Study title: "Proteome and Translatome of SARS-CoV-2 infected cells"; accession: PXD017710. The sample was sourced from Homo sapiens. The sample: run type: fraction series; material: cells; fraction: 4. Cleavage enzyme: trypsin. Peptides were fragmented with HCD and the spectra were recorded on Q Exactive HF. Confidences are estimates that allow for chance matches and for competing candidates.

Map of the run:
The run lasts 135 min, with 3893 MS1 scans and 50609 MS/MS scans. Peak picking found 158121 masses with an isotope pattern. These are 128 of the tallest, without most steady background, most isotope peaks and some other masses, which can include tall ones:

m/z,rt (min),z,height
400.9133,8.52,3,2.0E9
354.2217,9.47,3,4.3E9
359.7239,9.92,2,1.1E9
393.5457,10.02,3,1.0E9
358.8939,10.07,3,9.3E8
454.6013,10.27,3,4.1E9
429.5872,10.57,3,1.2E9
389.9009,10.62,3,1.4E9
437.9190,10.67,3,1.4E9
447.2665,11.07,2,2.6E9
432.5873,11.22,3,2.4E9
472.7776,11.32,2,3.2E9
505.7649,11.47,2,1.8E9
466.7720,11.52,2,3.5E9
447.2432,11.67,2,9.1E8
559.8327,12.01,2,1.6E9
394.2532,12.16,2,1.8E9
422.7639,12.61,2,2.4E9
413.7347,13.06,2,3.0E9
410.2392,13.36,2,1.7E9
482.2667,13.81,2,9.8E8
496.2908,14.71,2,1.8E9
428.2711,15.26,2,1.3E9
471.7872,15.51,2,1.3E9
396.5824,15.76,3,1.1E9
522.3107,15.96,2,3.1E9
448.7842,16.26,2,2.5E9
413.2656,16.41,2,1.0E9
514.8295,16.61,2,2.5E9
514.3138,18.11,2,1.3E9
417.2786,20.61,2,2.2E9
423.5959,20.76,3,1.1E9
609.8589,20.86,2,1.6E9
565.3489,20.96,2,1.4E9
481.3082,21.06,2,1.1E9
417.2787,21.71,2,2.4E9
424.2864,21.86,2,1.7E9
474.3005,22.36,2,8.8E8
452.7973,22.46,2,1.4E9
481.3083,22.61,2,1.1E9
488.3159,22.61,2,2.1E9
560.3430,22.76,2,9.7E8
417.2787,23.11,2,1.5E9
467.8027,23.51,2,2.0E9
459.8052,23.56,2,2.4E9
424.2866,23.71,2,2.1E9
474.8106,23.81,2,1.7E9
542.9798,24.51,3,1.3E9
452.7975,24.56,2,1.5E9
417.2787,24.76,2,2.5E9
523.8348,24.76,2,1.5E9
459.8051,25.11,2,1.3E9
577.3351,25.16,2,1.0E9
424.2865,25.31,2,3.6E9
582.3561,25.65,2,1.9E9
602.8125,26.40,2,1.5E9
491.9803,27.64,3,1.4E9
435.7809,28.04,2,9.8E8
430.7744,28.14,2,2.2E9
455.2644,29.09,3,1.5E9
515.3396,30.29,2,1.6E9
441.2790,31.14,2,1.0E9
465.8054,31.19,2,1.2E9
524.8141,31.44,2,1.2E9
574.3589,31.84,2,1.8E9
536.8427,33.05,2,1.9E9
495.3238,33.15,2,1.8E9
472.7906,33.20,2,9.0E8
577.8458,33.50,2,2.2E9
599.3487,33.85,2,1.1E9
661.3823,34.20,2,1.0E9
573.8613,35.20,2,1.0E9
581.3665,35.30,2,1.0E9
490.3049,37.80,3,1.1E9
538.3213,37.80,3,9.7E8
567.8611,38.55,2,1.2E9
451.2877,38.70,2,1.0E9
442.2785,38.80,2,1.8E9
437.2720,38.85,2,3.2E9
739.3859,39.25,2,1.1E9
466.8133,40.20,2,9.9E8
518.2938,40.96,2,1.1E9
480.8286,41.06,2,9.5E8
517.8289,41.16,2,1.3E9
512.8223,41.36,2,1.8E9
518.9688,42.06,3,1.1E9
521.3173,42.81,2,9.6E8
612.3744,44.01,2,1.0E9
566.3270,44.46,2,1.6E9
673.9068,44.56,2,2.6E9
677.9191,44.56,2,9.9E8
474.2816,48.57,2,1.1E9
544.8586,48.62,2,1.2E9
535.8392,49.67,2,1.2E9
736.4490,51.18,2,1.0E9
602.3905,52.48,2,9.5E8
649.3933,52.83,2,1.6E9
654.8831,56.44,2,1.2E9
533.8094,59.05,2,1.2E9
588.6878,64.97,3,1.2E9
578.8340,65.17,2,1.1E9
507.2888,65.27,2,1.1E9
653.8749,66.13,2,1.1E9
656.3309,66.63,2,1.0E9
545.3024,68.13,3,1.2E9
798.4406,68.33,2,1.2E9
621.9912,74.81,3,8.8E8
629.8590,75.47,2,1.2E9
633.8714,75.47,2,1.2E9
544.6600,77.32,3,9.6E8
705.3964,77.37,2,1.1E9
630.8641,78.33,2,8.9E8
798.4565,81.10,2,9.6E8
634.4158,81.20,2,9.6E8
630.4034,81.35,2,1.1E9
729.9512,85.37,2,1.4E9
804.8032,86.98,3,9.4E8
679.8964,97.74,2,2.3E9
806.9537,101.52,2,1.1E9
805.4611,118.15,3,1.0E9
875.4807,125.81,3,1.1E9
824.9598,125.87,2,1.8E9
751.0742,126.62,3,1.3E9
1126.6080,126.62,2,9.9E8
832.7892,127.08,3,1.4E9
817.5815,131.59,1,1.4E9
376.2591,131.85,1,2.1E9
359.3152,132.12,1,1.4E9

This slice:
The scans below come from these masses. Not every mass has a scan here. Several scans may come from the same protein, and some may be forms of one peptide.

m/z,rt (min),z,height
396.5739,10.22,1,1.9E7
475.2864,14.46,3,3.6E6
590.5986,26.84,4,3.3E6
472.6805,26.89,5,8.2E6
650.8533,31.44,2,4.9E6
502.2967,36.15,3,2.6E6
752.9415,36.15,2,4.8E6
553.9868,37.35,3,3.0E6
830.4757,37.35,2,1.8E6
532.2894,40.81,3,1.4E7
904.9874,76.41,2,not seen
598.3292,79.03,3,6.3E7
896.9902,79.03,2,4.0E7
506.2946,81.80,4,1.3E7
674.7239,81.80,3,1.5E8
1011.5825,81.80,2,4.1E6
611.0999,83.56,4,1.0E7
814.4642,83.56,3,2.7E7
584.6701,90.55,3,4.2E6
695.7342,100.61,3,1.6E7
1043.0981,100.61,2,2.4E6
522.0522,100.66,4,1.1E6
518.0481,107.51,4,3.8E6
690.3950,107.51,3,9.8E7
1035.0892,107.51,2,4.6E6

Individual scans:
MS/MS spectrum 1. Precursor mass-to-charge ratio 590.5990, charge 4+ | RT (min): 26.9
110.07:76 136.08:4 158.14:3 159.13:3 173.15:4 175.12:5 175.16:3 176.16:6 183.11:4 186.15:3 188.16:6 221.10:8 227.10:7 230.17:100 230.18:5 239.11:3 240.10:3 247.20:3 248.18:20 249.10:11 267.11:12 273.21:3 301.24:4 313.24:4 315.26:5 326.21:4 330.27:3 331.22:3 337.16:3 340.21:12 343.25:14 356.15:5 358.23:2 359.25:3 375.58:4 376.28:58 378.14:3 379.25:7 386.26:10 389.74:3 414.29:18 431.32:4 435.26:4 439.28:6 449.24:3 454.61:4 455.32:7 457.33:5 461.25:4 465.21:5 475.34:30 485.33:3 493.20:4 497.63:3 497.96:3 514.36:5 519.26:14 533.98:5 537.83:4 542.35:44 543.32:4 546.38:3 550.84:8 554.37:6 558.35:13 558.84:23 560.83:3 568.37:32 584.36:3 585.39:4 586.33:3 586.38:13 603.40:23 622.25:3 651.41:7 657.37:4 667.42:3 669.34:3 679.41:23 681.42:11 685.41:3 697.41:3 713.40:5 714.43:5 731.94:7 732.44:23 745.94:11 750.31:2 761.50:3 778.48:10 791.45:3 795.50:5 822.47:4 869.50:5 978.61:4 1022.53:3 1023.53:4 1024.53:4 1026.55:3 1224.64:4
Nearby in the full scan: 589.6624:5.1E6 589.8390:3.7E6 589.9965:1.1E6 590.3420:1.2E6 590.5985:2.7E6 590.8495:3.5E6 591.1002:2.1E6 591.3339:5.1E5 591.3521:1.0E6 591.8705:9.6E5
Labelled peaks: 230.17: tag ion | 110.07: imm(H) | 376.28: y1 | 542.35: b3 | 568.37: b6 2+ | 475.34: y2 | 603.40: y3 | 732.44: y4 | 679.41: b4 | 414.29: b2 | 343.25: b1 | 586.38: y3-NH3 | 340.21: b4 2+ | 267.11: int(EH) | 681.42: b8 2+ | 745.94: b9 2+ | 249.10: int(EH-H2O) | 778.48: b5 | 651.41: a4 | 227.10: int(PE) | 455.32: int(K[+229.1629]P) | 379.25: b6 3+ | 315.26: a1 | 356.15: int(PEE) | 514.36: a3 | 457.33: y2-H2O | 713.40: int(K[+229.1629]PEE) | 869.50: y5 | 714.43: y4-H2O | 454.61: b8 3+ | 493.20: int(PEEH) | 543.32: b10 3+ | 1224.64: y8 | 435.26: y5 2+ | 585.39: y3-H2O | 497.96: b9 3+ isotope | 239.11: int(EH-CO) | 584.36: int(K[+229.1629]PE) | 497.63: b9 3+ | 791.45: y9 2+ | 586.33: b11 3+ | 389.74: b5 2+ | 622.25: int(PEEHE) | 337.16: int(AQH) | 359.25: y1-NH3 | 750.31: int(PEEHEQ)
Match: [+229.1629]-LAQHVK[+229.1629]PEEHEQVK[+229.1629]
Estimated probability: 99%
Competing matches: -
Protein: Uveal autoantigen with coiled-coil domains and ankyrin repeats (UACA, Q9BZF9)

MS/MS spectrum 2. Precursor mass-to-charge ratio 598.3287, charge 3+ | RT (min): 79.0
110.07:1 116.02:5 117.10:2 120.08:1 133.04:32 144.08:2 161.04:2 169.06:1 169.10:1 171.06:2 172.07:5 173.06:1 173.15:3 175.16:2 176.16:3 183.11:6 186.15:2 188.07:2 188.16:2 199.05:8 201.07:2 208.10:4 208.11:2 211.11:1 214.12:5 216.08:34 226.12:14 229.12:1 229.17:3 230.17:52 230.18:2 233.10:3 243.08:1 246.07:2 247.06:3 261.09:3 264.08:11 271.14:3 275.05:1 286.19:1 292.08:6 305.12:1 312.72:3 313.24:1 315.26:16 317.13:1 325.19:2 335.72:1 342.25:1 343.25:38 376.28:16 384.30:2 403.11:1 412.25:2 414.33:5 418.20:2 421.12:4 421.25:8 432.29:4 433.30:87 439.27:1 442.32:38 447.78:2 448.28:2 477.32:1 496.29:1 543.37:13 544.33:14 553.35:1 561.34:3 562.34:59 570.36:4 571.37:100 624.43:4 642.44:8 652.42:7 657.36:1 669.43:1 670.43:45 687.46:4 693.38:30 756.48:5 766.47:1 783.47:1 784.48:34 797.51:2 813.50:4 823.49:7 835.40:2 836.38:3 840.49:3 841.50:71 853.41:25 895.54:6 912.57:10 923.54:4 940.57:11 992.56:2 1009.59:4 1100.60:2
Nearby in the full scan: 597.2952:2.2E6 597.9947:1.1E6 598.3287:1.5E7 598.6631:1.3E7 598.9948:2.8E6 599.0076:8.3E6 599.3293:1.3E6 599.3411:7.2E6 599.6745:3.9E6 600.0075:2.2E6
Labelled peaks: 571.37: b3 | 433.30: y2 | 841.50: b6 | 562.34: y3 | 230.17: tag ion | 670.43: b4 | 343.25: b1 | 442.32: b2 | 784.48: b5 | 133.04: imm(C(cam)) | 693.38: y4 | 853.41: y5 | 315.26: a1 | 376.28: y1 | 544.33: y3-H2O | 543.37: a3 | 264.08: int(C[+57.0215]M-CO) | 940.57: b7 | 912.57: a7 | 642.44: a4 | 823.49: b6-H2O | 652.42: b4-H2O | 292.08: int(C[+57.0215]M) | 172.07: int(NG) | 214.12: int(VN) | 414.33: a2 | 756.48: a5 | 813.50: a6 | 421.12: int(C[+57.0215]ME) | 923.54: b7-NH3 | 271.14: int(VNG) | 233.10: int(ME-CO) | 261.09: int(ME) | 836.38: y5-NH3 | 144.08: int(NG-CO) | 835.40: y5-H2O | 418.20: y5-H2O 2+ | 1100.60: b8 | 553.35: b3-H2O | 403.11: int(C[+57.0215]ME-H2O) | 211.11: int(VE-H2O) | 766.47: b5-H2O | 229.12: int(VE) | 243.08: int(ME-H2O) | 317.13: int(GVC[+57.0215])
Match: [+229.1629]-IVEVNGVC[+57.0215]MEGK[+229.1629]
Estimated probability: 99%
Competing matches: -
Protein: Na(+)/H(+) exchange regulatory cofactor NHE-RF1 (NHERF1, O14745)

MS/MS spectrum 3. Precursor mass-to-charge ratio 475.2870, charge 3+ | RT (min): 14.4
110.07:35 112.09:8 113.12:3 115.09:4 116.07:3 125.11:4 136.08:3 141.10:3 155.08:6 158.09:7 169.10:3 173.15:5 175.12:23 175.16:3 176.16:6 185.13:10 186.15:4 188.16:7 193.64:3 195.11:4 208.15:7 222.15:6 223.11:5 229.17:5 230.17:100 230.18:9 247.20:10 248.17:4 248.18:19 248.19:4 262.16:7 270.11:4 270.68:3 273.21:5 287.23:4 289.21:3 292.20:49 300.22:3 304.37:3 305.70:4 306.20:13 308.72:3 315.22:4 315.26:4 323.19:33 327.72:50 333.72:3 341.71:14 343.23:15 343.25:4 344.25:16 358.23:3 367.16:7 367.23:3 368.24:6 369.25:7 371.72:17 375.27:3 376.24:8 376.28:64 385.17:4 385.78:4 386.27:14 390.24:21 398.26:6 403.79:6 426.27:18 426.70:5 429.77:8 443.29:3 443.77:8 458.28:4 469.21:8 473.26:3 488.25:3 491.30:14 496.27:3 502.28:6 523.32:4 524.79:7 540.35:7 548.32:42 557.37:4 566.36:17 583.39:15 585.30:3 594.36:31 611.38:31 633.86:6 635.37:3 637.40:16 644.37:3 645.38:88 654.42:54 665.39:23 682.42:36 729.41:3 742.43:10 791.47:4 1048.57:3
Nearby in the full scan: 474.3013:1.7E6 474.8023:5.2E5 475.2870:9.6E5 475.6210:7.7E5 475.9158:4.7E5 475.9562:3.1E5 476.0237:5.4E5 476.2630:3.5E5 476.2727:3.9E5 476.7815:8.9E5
Labelled peaks: 230.17: tag ion | 645.38: y4 | 376.28: y1 | 654.42: a5 | 548.32: y3 | 682.42: b5 | 323.19: y4 2+ | 594.36: b4-NH3 | 611.38: b4 | 665.39: b5-NH3 | 390.24: b6 2+ | 426.27: b2-NH3 | 371.72: y5 2+ | 583.39: a4 | 341.71: b5 2+ | 386.27: b1 | 491.30: y2 | 306.20: b4 2+ | 742.43: y5 | 112.09: imm(R-NH3) | 524.79: b9 2+ | 367.16: int(PPGD) | 540.35: b3 | 262.16: b3-NH3 2+ | 222.15: b2 2+ | 155.08: int(GP) | 195.11: int(PP) | 270.11: int(PGD) | 523.32: b3-NH3 | 193.64: b1 2+ | 169.10: int(PA) | 443.29: b2 | 1048.57: b9 | 270.68: b3 2+ | 141.10: int(PA-CO)
Match: [+229.1629]-RGPAAPPGDK[+229.1629]
Estimated probability: 99%
Competing matches: -
Protein: ATP-binding cassette sub-family B member 10, mitochondrial (ABCB10, Q9NRK6)

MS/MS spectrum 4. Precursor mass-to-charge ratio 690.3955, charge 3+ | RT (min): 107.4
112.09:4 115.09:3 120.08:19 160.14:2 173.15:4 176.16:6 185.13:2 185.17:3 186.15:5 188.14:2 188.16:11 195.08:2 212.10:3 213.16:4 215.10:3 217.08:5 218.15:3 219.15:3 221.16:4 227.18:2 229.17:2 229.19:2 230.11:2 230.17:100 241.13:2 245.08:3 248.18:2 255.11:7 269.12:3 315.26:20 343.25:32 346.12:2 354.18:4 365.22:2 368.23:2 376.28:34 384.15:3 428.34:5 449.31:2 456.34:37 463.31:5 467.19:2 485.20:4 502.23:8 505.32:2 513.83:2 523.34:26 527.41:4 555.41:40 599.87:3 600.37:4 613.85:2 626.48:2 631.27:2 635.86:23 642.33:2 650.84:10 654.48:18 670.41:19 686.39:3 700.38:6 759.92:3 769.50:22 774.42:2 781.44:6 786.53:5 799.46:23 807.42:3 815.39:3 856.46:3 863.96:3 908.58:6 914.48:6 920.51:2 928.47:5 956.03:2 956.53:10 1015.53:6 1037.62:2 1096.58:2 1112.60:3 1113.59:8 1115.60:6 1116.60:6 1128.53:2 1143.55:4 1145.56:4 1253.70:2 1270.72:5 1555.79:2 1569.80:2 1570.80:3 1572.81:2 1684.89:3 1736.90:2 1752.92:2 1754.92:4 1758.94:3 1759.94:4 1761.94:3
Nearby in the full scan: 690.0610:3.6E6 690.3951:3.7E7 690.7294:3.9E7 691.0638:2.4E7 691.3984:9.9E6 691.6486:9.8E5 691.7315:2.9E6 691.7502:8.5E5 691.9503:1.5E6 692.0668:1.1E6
Labelled peaks: 230.17: tag ion | 555.41: b3 | 456.34: b2 | 376.28: y1 | 343.25: b1 | 523.34: y2 | 635.86: b9 2+ | 799.46: y4 | 769.50: b5 | 315.26: a1 | 120.08: imm(F) | 670.41: y3 | 654.48: b4 | 650.84: y8 2+ | 502.23: int(DRET) | 908.58: b6-NH3 | 1015.53: y6 | 781.44: y4-H2O | 700.38: b10 2+ | 914.48: y5 | 428.34: a2 | 217.08: int(TD) | 463.31: b6 2+ | 1270.72: b9 | 112.09: imm(R-NH3) | 527.41: a3 | 213.16: int(LV) | 863.96: y12 2+ | 807.42: y11 2+ | 215.10: int(VD) | 245.08: int(DE) | 185.17: int(LV-CO) | 1037.62: b7-NH3 | 346.12: int(ETD) | 1253.70: b9-NH3 | 626.48: a4 | 642.33: y8-NH3 2+
Match: [+229.1629]-LLVVDRETDEFFK[+229.1629]
Estimated probability: 99%
Competing matches: -
Protein: Na(+)/H(+) exchange regulatory cofactor NHE-RF1 (NHERF1, O14745)

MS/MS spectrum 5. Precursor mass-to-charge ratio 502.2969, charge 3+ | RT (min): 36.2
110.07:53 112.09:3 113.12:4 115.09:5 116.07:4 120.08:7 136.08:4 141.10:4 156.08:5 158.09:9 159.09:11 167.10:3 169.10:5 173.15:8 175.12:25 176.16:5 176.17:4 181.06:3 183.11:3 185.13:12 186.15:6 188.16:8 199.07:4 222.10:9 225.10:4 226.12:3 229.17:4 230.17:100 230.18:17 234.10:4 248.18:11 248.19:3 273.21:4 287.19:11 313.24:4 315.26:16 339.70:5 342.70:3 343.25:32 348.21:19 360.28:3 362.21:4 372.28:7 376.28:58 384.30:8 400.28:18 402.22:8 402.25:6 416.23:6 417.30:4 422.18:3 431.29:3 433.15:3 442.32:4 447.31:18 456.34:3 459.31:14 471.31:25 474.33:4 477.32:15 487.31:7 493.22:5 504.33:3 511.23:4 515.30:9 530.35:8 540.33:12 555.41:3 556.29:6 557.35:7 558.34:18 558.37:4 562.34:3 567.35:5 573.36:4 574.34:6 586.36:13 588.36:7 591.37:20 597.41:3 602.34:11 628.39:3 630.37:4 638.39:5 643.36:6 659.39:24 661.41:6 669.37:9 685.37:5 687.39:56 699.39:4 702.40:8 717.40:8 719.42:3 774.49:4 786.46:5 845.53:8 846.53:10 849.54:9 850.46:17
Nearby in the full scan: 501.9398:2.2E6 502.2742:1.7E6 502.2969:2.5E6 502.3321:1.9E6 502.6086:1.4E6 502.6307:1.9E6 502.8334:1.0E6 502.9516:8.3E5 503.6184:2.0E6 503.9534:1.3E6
Labelled peaks: 230.17: tag ion | 376.28: y1 | 687.39: b4 | 343.25: b1 | 471.31: b2 | 659.39: a4 | 591.37: y3 | 558.34: b3 | 315.26: a1 | 477.32: y2 | 459.31: y2-H2O | 540.33: b3-H2O | 669.37: b4-H2O | 702.40: y4-NH3 | 530.35: a3 | 574.34: y3-NH3 | 786.46: b5 | 573.36: y3-H2O | 719.42: y4
Match: [+229.1629]-LQSEVQNTK[+229.1629]
Estimated probability: 99%
Competing matches: -
Protein: Uveal autoantigen with coiled-coil domains and ankyrin repeats (UACA, Q9BZF9)

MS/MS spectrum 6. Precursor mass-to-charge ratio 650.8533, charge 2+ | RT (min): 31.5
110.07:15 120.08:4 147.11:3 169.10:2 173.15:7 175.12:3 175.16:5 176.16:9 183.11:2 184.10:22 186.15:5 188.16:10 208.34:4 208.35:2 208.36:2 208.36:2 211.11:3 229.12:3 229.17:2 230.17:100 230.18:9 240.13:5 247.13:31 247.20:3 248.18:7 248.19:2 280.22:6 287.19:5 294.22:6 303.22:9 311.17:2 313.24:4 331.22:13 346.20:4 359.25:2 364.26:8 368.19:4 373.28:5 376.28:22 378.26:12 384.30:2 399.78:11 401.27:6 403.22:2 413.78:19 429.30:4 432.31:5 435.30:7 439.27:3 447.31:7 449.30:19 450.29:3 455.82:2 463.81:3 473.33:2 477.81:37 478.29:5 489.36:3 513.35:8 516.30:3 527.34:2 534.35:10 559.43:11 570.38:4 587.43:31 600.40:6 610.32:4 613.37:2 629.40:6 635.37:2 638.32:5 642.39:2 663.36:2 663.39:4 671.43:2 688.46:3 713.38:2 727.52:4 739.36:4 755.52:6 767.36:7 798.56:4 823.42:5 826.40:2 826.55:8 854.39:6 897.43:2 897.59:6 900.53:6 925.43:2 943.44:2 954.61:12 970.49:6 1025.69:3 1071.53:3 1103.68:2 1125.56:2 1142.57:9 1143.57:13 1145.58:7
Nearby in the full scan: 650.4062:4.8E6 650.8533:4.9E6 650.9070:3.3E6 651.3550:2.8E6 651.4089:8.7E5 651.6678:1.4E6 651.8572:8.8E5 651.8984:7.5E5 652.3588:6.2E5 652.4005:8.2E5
Labelled peaks: 230.17: tag ion | 376.28: y1 | 331.22: b1 | 534.35: y3 | 303.22: a1 | 767.36: b4 | 447.31: y2 | 970.49: y6 | 854.39: b5 | 478.29: b2 | 823.42: y5 | 638.32: b3 | 739.36: a4 | 610.32: a3 | 120.08: imm(F) | 663.39: y4 | 429.30: y2-H2O | 450.29: a2 | 897.43: a6 | 925.43: b6 | 826.40: a5 | 359.25: y1-NH3
Match: [+229.1629]-TFC[+57.0215]ESAK[+229.1629]
Estimated probability: 99%
Competing matches: -
Protein: Uveal autoantigen with coiled-coil domains and ankyrin repeats (UACA, Q9BZF9)

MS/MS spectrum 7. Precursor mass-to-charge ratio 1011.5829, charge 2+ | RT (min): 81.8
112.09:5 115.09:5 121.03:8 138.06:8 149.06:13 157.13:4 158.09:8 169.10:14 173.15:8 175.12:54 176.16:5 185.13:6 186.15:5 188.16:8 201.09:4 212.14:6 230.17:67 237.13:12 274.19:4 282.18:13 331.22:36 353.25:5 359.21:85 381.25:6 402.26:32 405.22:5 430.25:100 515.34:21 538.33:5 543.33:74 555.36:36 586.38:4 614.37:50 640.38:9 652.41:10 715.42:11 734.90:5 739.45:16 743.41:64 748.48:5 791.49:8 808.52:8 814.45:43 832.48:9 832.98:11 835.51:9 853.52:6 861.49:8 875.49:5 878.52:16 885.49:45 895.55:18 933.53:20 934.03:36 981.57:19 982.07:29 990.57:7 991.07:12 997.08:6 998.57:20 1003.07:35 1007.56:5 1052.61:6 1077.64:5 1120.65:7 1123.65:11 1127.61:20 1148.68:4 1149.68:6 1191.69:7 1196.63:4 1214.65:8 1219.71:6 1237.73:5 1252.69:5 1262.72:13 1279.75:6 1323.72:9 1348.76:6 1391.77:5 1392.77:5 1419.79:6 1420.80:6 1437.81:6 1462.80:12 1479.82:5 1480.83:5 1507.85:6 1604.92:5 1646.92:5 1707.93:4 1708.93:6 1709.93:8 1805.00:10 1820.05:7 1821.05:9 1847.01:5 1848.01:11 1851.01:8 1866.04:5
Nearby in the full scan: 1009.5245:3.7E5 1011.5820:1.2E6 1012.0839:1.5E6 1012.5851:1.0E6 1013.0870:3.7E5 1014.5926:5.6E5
Labelled peaks: 430.25: b2 | 359.21: b1 | 543.33: b3 | 230.17: tag ion | 743.41: b5 | 175.12: y1 | 614.37: b4 | 885.49: b7 | 814.45: b6 | 555.36: y5 | 331.22: a1 | 1003.07: parent-NH3 2+ | 402.26: a2 | 515.34: a3 | 1127.61: b9 | 998.57: b8 | 895.55: y8 | 878.52: y8-NH3 | 169.10: int(PA) | 1262.72: y12-NH3 | 282.18: int(PAL) | 1462.80: y14-NH3 | 832.98: y16 2+ isotope | 715.42: a5 | 832.48: y16 2+ | 640.38: y12 2+ | 791.49: y7-NH3 | 158.09: y1-NH3 | 808.52: y7 | 1214.65: b10 | 1191.69: y11-NH3 | 1120.65: y10-NH3 | 185.13: int(AL) | 1279.75: y12 | 381.25: int(PALV) | 1392.77: y13-NH3 isotope | 1391.77: y13-NH3 | 1007.56: y9-NH3 | 538.33: y5-NH3 | 1480.83: y14 isotope | 112.09: imm(R-NH3) | 1646.92: y16-NH3 | 1479.82: y14 | 1196.63: b10-H2O | 157.13: int(AL-CO) | 274.19: y2 | 201.09: int(AE) | 586.38: a4
Match: [+229.1629]-EALAEAALESPRPALVR
Estimated probability: 99%
Competing matches: -
Protein: Na(+)/H(+) exchange regulatory cofactor NHE-RF1 (NHERF1, O14745)

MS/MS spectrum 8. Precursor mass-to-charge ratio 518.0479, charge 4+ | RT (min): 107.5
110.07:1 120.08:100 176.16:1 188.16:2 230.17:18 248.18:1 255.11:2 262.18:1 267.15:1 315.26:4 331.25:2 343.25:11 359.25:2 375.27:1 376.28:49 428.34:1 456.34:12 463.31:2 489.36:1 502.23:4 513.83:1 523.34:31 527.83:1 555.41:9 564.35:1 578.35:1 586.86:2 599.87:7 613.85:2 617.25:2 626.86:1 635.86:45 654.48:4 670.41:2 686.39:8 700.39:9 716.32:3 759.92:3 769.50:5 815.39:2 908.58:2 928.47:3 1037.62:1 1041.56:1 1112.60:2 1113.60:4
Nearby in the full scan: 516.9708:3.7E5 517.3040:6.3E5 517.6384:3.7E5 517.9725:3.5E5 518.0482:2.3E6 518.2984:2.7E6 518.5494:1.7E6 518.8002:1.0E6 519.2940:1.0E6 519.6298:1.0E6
The same neutral mass as scan 4, in a different charge state and at about the same time. Recurring here: that scan's b4, b5, b6 2+, b9 2+, b10 2+, y1, y2 and y3.
Labelled peaks: 120.08: imm(F) | 376.28: y1 | 635.86: b9 2+ | 523.34: y2 | 230.17: tag ion | 456.34: b2 | 343.25: b1 | 555.41: b3 | 700.39: b10 2+ | 769.50: b5 | 502.23: int(DRET) | 315.26: a1 | 654.48: b4 | 670.41: y3 | 463.31: b6 2+ | 908.58: b6-NH3 | 359.25: y1-NH3 | 626.86: b9-H2O 2+ | 262.18: y2 2+ | 428.34: a2 | 578.35: b8 2+ | 1037.62: b7-NH3 | 527.83: b7 2+
Match: [+229.1629]-LLVVDRETDEFFK[+229.1629]
Estimated probability: 99%
Competing matches: -
Protein: Na(+)/H(+) exchange regulatory cofactor NHE-RF1 (NHERF1, O14745)

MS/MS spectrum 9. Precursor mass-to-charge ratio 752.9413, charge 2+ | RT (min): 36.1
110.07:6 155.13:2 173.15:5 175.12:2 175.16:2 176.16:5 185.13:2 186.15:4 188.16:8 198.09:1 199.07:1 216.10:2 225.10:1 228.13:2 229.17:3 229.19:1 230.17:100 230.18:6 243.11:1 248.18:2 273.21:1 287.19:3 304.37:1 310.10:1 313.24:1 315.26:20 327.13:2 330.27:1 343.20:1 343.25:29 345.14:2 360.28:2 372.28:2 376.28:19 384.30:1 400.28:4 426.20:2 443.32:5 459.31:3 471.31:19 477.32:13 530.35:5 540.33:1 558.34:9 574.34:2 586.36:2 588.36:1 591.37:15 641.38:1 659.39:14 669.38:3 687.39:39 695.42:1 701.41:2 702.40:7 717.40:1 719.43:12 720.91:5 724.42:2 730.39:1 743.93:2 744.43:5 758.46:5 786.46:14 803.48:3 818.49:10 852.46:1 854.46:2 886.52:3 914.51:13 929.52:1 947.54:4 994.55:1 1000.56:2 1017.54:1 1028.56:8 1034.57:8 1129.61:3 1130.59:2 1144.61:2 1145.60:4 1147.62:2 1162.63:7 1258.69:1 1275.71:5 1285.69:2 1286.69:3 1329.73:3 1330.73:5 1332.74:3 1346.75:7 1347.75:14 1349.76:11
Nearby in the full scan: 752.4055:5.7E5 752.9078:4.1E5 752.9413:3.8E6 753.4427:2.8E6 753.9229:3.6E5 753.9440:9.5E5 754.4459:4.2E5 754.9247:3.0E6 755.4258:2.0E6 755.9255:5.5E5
The same neutral mass as scan 5, at another charge and at about the same time. The peaks in common include that scan's b2, b3, b4, b5, y1, y2, y3 and y4.
Labelled peaks: 230.17: tag ion | 687.39: b4 | 343.25: b1 | 315.26: a1 | 471.31: b2 | 376.28: y1 | 591.37: y3 | 786.46: b5 | 659.39: a4 | 914.51: b6 | 477.32: y2 | 719.43: y4 | 818.49: y5 | 558.34: b3 | 1034.57: y7 | 1028.56: b7 | 1162.63: y8 | 702.40: y4-NH3 | 744.43: parent-NH3 2+ | 758.46: a5 | 443.32: a2 | 530.35: a3 | 1145.60: y8-NH3 | 947.54: y6 | 669.38: b4-H2O | 459.31: y2-H2O | 886.52: a6 | 1129.61: b8 | 743.93: parent-H2O 2+ | 327.13: int(QSE-H2O) | 1144.61: y8-H2O | 345.14: int(QSE) | 574.34: y3-NH3 | 216.10: int(QS) | 701.41: y4-H2O | 1000.56: a7 | 228.13: int(VQ) | 540.33: b3-H2O | 1017.54: y7-NH3 | 198.09: int(QS-H2O) | 929.52: y6-H2O | 243.11: int(QN)
Match: [+229.1629]-LQSEVQNTK[+229.1629]
Estimated probability: 99%
Competing matches: -
Protein: Uveal autoantigen with coiled-coil domains and ankyrin repeats (UACA, Q9BZF9)

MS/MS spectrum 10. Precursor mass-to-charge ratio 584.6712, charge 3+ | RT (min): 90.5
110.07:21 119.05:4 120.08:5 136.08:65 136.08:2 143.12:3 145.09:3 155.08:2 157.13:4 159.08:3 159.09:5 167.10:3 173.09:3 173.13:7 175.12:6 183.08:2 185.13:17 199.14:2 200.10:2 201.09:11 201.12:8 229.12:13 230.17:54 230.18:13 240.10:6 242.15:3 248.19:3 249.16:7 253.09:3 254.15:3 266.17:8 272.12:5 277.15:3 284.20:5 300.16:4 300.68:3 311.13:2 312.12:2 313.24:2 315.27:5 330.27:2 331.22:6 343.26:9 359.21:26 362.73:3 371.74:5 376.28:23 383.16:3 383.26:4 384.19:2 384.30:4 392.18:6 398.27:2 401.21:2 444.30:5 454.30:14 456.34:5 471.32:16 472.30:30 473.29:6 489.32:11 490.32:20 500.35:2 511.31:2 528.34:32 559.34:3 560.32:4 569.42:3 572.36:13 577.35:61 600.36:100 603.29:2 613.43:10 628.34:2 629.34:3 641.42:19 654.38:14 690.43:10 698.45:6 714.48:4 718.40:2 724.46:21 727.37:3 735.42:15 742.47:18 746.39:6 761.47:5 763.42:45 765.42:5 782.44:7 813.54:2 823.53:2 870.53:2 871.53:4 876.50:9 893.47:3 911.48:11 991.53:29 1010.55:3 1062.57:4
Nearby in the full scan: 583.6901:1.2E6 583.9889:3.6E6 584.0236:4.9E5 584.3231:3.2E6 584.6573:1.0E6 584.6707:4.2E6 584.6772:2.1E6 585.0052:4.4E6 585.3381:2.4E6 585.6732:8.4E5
Labelled peaks: 600.36: b3 | 136.08: imm(Y) | 577.35: y3 | 230.17: tag ion | 763.42: b4 | 472.30: b2 | 991.53: b6 | 359.21: b1 | 376.28: y1 | 490.32: y2 | 185.13: int(AI) | 735.42: a4 | 572.36: a3 | 229.12: int(ID) | 690.43: y4 | 876.50: b5 | 201.12: int(IS) | 173.13: int(IS-CO) | 249.16: int(YI-CO) | 392.18: int(YID) | 746.39: b4-NH3 | 331.22: a1 | 473.29: y2-NH3 | 444.30: a2 | 761.47: y5 | 157.13: int(AI-CO) | 1062.57: b7 | 300.16: int(IDA) | 560.32: y3-NH3 | 242.15: int(LQ) | 277.15: int(YI) | 559.34: y3-H2O
Match: [+229.1629]-ELQYIDAISNK[+229.1629]
Estimated probability: 99%
Competing matches: -
Protein: BAR/IMD domain-containing adapter protein 2 (BAIAP2, Q9UQB8)

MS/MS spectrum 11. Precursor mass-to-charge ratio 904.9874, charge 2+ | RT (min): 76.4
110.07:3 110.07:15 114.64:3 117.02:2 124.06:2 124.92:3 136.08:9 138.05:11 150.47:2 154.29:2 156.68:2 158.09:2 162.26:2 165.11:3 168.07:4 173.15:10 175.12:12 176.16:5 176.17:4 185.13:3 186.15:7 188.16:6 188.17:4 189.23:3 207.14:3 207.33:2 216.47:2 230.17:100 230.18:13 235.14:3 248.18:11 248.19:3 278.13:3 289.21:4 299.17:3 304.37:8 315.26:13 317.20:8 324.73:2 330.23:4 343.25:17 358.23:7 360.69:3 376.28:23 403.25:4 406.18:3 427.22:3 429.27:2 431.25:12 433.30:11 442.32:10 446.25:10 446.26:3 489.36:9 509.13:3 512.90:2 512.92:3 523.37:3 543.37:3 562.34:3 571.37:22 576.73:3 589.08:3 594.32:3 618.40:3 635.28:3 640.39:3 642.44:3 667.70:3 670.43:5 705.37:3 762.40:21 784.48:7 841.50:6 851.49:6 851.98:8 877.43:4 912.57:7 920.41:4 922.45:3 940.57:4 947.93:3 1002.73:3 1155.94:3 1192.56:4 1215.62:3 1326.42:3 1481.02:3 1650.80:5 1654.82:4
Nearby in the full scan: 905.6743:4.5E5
Against scan 2, the neutral mass is about 16.00 Da heavier. The peaks in common include that scan's b3, b4, b5, b6, b7, y1, y2 and y3.
Labelled peaks: 230.17: tag ion | 376.28: y1 | 571.37: b3 | 343.25: b1 | 315.26: a1 | 433.30: y2 | 442.32: b2 | 784.48: b5 | 912.57: a7 | 841.50: b6 | 670.43: b4 | 940.57: b7 | 543.37: a3 | 642.44: a4 | 562.34: y3
Match: [+229.1629]-IVEVNGVC[+57.0215]M[+15.9949]EGK[+229.1629]
Estimated probability: 99%
Competing matches: -
Protein: Na(+)/H(+) exchange regulatory cofactor NHE-RF1 (NHERF1, O14745)

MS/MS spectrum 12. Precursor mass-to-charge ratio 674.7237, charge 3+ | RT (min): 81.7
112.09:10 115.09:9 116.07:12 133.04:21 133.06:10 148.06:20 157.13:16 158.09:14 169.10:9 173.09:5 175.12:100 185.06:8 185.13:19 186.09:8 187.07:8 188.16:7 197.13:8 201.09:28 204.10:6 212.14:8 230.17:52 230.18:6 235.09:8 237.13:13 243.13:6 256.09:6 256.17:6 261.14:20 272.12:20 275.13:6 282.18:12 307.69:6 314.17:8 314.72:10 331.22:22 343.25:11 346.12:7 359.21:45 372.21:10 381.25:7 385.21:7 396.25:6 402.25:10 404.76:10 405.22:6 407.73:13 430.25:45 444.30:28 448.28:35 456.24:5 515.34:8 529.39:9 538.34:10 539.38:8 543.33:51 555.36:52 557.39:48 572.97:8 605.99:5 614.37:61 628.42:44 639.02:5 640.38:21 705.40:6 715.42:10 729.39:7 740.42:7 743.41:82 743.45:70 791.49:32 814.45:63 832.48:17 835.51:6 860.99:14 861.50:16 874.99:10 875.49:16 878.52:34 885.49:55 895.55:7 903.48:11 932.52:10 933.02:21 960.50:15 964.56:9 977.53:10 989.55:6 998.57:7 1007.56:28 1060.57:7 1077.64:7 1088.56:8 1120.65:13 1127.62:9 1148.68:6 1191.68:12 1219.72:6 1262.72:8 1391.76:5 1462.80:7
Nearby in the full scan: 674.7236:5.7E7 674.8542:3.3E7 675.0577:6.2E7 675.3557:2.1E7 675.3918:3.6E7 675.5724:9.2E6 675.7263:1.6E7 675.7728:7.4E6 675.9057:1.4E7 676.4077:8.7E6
Same neutral mass as scan 7, at another charge and at about the same time. Recurring here: scan 7's b7, b8, b9, y1, y5, y8, y12 2+ and y16 2+.
Labelled peaks: 175.12: y1 | 743.41: b5 | 814.45: b6 | 614.37: b4 | 885.49: b7 | 230.17: tag ion | 555.36: y5 | 543.33: b3 | 359.21: b1 | 430.25: b2 | 448.28: y8 2+ | 878.52: y8-NH3 | 791.49: y7-NH3 | 1007.56: y9-NH3 | 201.09: int(AE) | 331.22: a1 | 640.38: y12 2+ | 272.12: int(AEA) | 185.13: int(AL) | 832.48: y16 2+ | 157.13: int(AL-CO) | 875.49: b15 2+ isotope | 158.09: y1-NH3 | 1120.65: y10-NH3 | 1191.68: y11-NH3 | 282.18: int(PAL) | 112.09: imm(R-NH3) | 874.99: b15 2+ | 538.34: y5-NH3 | 404.76: y7 2+ | 402.25: a2 | 715.42: a5 | 169.10: int(PA) | 1127.62: b9 | 314.17: int(LAE) | 1262.72: y12-NH3 | 515.34: a3 | 381.25: int(PALV) | 895.55: y8 | 998.57: b8 | 740.42: y14 2+ | 1462.80: y14-NH3 | 385.21: int(ALAE) | 256.17: int(ALA) | 243.13: int(LE) | 396.25: y7-NH3 2+ | 173.09: int(AE-CO) | 1391.76: y13-NH3
Match: [+229.1629]-EALAEAALESPRPALVR
Estimated probability: 99%
Competing matches: -
Protein: Na(+)/H(+) exchange regulatory cofactor NHE-RF1 (NHERF1, O14745)

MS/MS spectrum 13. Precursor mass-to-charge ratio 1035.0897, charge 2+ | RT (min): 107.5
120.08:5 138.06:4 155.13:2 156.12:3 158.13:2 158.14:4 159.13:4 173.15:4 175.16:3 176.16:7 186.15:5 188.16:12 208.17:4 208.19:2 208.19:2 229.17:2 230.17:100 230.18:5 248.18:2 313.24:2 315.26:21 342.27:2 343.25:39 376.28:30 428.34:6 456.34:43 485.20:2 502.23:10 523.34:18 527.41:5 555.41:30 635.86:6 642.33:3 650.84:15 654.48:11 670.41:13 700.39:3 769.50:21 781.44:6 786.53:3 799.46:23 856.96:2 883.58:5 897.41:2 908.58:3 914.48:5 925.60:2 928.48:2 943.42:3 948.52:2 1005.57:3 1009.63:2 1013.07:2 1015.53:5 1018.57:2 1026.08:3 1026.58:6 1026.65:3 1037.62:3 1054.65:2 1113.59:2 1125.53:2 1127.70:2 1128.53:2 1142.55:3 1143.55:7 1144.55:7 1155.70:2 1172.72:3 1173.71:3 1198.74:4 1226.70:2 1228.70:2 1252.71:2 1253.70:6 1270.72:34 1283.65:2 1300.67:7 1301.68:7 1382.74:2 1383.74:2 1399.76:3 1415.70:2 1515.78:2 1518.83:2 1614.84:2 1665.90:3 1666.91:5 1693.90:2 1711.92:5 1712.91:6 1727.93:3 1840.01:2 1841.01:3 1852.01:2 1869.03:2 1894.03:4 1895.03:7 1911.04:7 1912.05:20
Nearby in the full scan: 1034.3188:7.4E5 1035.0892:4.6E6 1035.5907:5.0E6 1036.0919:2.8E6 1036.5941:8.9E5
The same neutral mass as scan 4, in a different charge state and at about the same time. Recurring here: scan 4's b10 2+, y1, y2, y3, y4, y5, y6 and y8 2+.
Labelled peaks: 230.17: tag ion | 456.34: b2 | 343.25: b1 | 1270.72: b9 | 555.41: b3 | 376.28: y1 | 799.46: y4 | 769.50: b5 | 315.26: a1 | 523.34: y2 | 650.84: y8 2+ | 670.41: y3 | 654.48: b4 | 502.23: int(DRET) | 1301.68: y8 isotope | 1300.67: y8 | 1253.70: b9-NH3 | 428.34: a2 | 635.86: b9 2+ | 781.44: y4-H2O | 1026.58: parent-NH3 2+ | 120.08: imm(F) | 914.48: y5 | 527.41: a3 | 1015.53: y6 | 1666.91: a12 isotope | 642.33: y8-NH3 2+ | 1399.76: b10 | 1665.90: a12 | 1026.65: a7 | 908.58: b6-NH3 | 700.39: b10 2+ | 1026.08: parent-H2O 2+ | 1037.62: b7-NH3 | 1693.90: b12 | 925.60: b6 | 1283.65: y8-NH3 | 1054.65: b7 | 1383.74: b10-NH3 isotope | 1252.71: b9-H2O | 1415.70: y9 | 1382.74: b10-NH3 | 1127.70: a8 | 1155.70: b8
Match: [+229.1629]-LLVVDRETDEFFK[+229.1629]
Estimated probability: 99%
Competing matches: -
Protein: Na(+)/H(+) exchange regulatory cofactor NHE-RF1 (NHERF1, O14745)

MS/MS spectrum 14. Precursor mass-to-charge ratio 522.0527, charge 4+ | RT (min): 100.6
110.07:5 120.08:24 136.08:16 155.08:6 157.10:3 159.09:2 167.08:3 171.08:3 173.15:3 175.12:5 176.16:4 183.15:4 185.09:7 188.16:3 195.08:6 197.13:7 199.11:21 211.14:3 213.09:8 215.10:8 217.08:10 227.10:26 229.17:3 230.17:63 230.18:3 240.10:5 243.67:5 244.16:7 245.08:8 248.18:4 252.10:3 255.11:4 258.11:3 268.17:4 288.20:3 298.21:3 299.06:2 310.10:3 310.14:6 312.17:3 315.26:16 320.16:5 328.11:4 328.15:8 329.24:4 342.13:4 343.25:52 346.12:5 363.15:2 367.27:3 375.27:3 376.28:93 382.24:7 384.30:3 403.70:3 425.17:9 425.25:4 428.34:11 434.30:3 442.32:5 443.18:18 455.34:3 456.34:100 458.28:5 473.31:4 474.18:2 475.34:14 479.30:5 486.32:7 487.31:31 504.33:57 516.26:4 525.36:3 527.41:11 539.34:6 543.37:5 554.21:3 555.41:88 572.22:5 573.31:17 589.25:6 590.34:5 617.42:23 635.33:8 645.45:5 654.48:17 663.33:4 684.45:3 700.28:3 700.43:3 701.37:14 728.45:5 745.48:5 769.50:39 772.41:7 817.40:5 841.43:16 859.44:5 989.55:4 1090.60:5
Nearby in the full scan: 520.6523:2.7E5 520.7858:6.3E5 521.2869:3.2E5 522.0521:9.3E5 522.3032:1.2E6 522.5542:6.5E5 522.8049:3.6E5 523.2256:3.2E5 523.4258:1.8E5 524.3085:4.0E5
Labelled peaks: 456.34: b2 | 376.28: y1 | 555.41: b3 | 230.17: tag ion | 504.33: y2 | 343.25: b1 | 769.50: b5 | 487.31: y2-NH3 | 227.10: int(PE) | 617.42: y3 | 199.11: int(PE-CO) | 443.18: int(DPET) | 654.48: b4 | 315.26: a1 | 428.34: a2 | 527.41: a3 | 217.08: int(TD) | 328.15: int(PET) | 215.10: int(VD) | 245.08: int(DE) | 213.09: int(DP) | 486.32: y2-H2O | 185.09: int(DP-CO) | 244.16: y2-NH3 2+ | 310.14: int(PET-H2O) | 240.10: int(EQ-H2O) | 346.12: int(ETD) | 728.45: y4-NH3 | 745.48: y4 | 572.22: int(PETDE) | 1090.60: y7 | 342.13: int(DPE) | 328.11: int(ETD-H2O) | 989.55: y6 | 700.28: int(PETDEQ) | 258.11: int(EQ) | 474.18: int(TDEQ)
Match: [+229.1629]-LLVVDPETDEQLQK[+229.1629]
Estimated probability: 99%
Competing matches: -
Protein: Na(+)/H(+) exchange regulatory cofactor NHE-RF1 (NHERF1, O14745)

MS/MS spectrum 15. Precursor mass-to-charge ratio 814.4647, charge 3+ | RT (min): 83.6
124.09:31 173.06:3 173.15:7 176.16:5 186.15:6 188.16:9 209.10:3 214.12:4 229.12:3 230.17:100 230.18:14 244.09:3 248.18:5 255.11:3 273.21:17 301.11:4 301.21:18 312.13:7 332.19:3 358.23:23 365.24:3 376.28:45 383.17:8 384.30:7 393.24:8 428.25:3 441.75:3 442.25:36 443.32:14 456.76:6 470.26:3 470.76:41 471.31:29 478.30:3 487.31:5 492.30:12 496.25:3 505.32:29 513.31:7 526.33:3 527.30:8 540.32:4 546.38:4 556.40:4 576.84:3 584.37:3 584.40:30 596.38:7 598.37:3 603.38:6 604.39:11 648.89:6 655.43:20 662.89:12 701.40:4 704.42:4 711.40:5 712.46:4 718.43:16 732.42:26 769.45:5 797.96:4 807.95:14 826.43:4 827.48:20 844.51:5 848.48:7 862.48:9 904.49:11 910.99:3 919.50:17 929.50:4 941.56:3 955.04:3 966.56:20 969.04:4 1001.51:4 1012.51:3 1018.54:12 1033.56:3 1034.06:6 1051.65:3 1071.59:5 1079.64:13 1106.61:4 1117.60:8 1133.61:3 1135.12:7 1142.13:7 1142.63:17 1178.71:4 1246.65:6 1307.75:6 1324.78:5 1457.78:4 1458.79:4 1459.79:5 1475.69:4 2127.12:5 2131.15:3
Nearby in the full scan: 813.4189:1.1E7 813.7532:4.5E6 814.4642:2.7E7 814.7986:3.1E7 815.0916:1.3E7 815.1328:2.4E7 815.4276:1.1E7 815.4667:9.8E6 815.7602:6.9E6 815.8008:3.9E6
Labelled peaks: 230.17: tag ion | 376.28: y1 | 584.40: b4 | 471.31: b3 | 505.32: y2 | 358.23: b2 | 827.48: b7 | 966.56: b8-NH3 | 655.43: b5 | 301.21: b1 | 919.50: b16 2+ | 273.21: a1 | 718.43: y4 | 443.32: a3 | 807.95: y12 2+ | 1079.64: b9-NH3 | 662.89: b11 2+ | 492.30: b8 2+ | 1018.54: y7 | 904.49: y6 | 604.39: y3 | 862.48: b15 2+ | 1117.60: y8 | 1307.75: b11-NH3 | 1246.65: y9 | 1034.06: b18 2+ isotope | 487.31: y2-H2O | 1324.78: b11 | 1459.79: y11 isotope | 769.45: b13 2+ | 1178.71: b10-NH3 | 712.46: b6 | 540.32: b9-NH3 2+ | 1001.51: y7-NH3 | 1458.79: y11 | 969.04: b17 2+ | 301.11: int(NGE) | 929.50: y15 2+ | 701.40: y4-NH3 | 797.96: b14 2+ | 556.40: a4 | 214.12: int(VN) | 244.09: int(EN) | 598.37: b10 2+ | 1033.56: b18 2+ | 910.99: b16-NH3 2+ | 229.12: int(VE) | 173.06: int(GD)
Match: [+229.1629]-AGLLAGDRLVEVNGENVEK[+229.1629]
Estimated probability: 99%
Competing matches: -
Protein: Na(+)/H(+) exchange regulatory cofactor NHE-RF1 (NHERF1, O14745)

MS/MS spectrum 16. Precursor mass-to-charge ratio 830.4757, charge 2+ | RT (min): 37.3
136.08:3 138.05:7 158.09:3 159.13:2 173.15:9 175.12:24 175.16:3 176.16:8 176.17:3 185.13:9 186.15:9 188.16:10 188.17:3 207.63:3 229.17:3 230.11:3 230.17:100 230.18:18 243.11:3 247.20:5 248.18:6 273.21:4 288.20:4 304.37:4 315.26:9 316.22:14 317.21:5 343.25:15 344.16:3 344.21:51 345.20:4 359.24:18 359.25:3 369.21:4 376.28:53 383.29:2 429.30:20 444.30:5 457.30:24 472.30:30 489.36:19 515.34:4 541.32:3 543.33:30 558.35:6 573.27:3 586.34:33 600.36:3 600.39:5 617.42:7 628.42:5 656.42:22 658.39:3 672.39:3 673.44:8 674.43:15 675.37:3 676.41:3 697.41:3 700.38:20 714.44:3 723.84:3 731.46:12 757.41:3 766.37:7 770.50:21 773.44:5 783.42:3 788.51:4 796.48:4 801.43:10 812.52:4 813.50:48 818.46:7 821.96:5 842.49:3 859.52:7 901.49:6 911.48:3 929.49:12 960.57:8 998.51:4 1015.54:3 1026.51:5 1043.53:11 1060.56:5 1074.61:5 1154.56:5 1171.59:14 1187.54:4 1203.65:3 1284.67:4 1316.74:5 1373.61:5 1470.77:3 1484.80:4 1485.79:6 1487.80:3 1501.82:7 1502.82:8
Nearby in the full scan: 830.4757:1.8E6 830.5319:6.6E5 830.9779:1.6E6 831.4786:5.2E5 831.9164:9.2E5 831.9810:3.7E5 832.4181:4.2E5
Labelled peaks: 230.17: tag ion | 376.28: y1 | 344.21: b1 | 586.34: b3 | 457.30: b2 | 429.30: a2 | 700.38: b4 | 489.36: y2 | 1171.59: b8 | 316.22: a1 | 731.46: y4 | 929.49: b6 | 1043.53: b7 | 801.43: b5 | 960.57: y6 | 617.42: y3 | 859.52: y5 | 901.49: a6 | 558.35: a3 | 821.96: parent-NH3 2+ | 773.44: a5 | 1074.61: y7 | 600.39: y3-NH3 | 1026.51: b7-NH3 | 1154.56: b8-NH3 | 1316.74: y9 | 1284.67: b9 | 672.39: a4 | 714.44: y4-NH3 | 344.16: int(NTQ) | 783.42: b5-H2O | 1203.65: y8 | 1015.54: a7 | 842.49: y5-NH3 | 359.25: y1-NH3 | 911.48: b6-H2O
Match: [+229.1629]-NLENTQNQIK[+229.1629]
Estimated probability: 99%
Competing matches: -
Protein: Uveal autoantigen with coiled-coil domains and ankyrin repeats (UACA, Q9BZF9)

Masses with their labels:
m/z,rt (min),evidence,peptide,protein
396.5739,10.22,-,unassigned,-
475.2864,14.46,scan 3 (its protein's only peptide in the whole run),[+229.1629]-RGPAAPPGDK[+229.1629],ABCB10 (rests on one peptide)
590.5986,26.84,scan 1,[+229.1629]-LAQHVK[+229.1629]PEEHEQVK[+229.1629],UACA
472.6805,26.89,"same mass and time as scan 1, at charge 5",[+229.1629]-LAQHVK[+229.1629]PEEHEQVK[+229.1629],UACA
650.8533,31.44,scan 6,[+229.1629]-TFC[+57.0215]ESAK[+229.1629],UACA
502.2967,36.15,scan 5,[+229.1629]-LQSEVQNTK[+229.1629],UACA
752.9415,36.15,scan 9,[+229.1629]-LQSEVQNTK[+229.1629],UACA
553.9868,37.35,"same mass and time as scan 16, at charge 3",[+229.1629]-NLENTQNQIK[+229.1629],UACA
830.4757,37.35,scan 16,[+229.1629]-NLENTQNQIK[+229.1629],UACA
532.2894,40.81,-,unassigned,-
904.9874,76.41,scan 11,[+229.1629]-IVEVNGVC[+57.0215]M[+15.9949]EGK[+229.1629],NHERF1
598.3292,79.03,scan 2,[+229.1629]-IVEVNGVC[+57.0215]MEGK[+229.1629],NHERF1
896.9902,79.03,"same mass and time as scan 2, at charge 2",[+229.1629]-IVEVNGVC[+57.0215]MEGK[+229.1629],NHERF1
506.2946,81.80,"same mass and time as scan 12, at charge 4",[+229.1629]-EALAEAALESPRPALVR,NHERF1
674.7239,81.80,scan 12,[+229.1629]-EALAEAALESPRPALVR,NHERF1
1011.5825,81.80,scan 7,[+229.1629]-EALAEAALESPRPALVR,NHERF1
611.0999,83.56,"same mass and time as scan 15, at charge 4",[+229.1629]-AGLLAGDRLVEVNGENVEK[+229.1629],NHERF1
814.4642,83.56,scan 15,[+229.1629]-AGLLAGDRLVEVNGENVEK[+229.1629],NHERF1
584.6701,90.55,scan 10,[+229.1629]-ELQYIDAISNK[+229.1629],BAIAP2
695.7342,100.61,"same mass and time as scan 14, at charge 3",[+229.1629]-LLVVDPETDEQLQK[+229.1629],NHERF1
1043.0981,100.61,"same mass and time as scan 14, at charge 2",[+229.1629]-LLVVDPETDEQLQK[+229.1629],NHERF1
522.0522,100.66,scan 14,[+229.1629]-LLVVDPETDEQLQK[+229.1629],NHERF1
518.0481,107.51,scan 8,[+229.1629]-LLVVDRETDEFFK[+229.1629],NHERF1
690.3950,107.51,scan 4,[+229.1629]-LLVVDRETDEFFK[+229.1629],NHERF1
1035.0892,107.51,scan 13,[+229.1629]-LLVVDRETDEFFK[+229.1629],NHERF1

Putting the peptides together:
- Scans 1, 5, 6, 9 and 16: 4 peptides of Uveal autoantigen with coiled-coil domains and ankyrin repeats (UACA, Q9BZF9). These scans cover residues 451-457, 678-691, 910-919 and 1204-1212 of its 1416 residues.
- Scans 2, 4, 7, 8, 11, 12, 13, 14 and 15: 5 peptides of Na(+)/H(+) exchange regulatory cofactor NHE-RF1 (NHERF1, O14745). These scans cover residues 51-69, 88-101, 199-210, 228-240 and 271-287 of its 358 residues.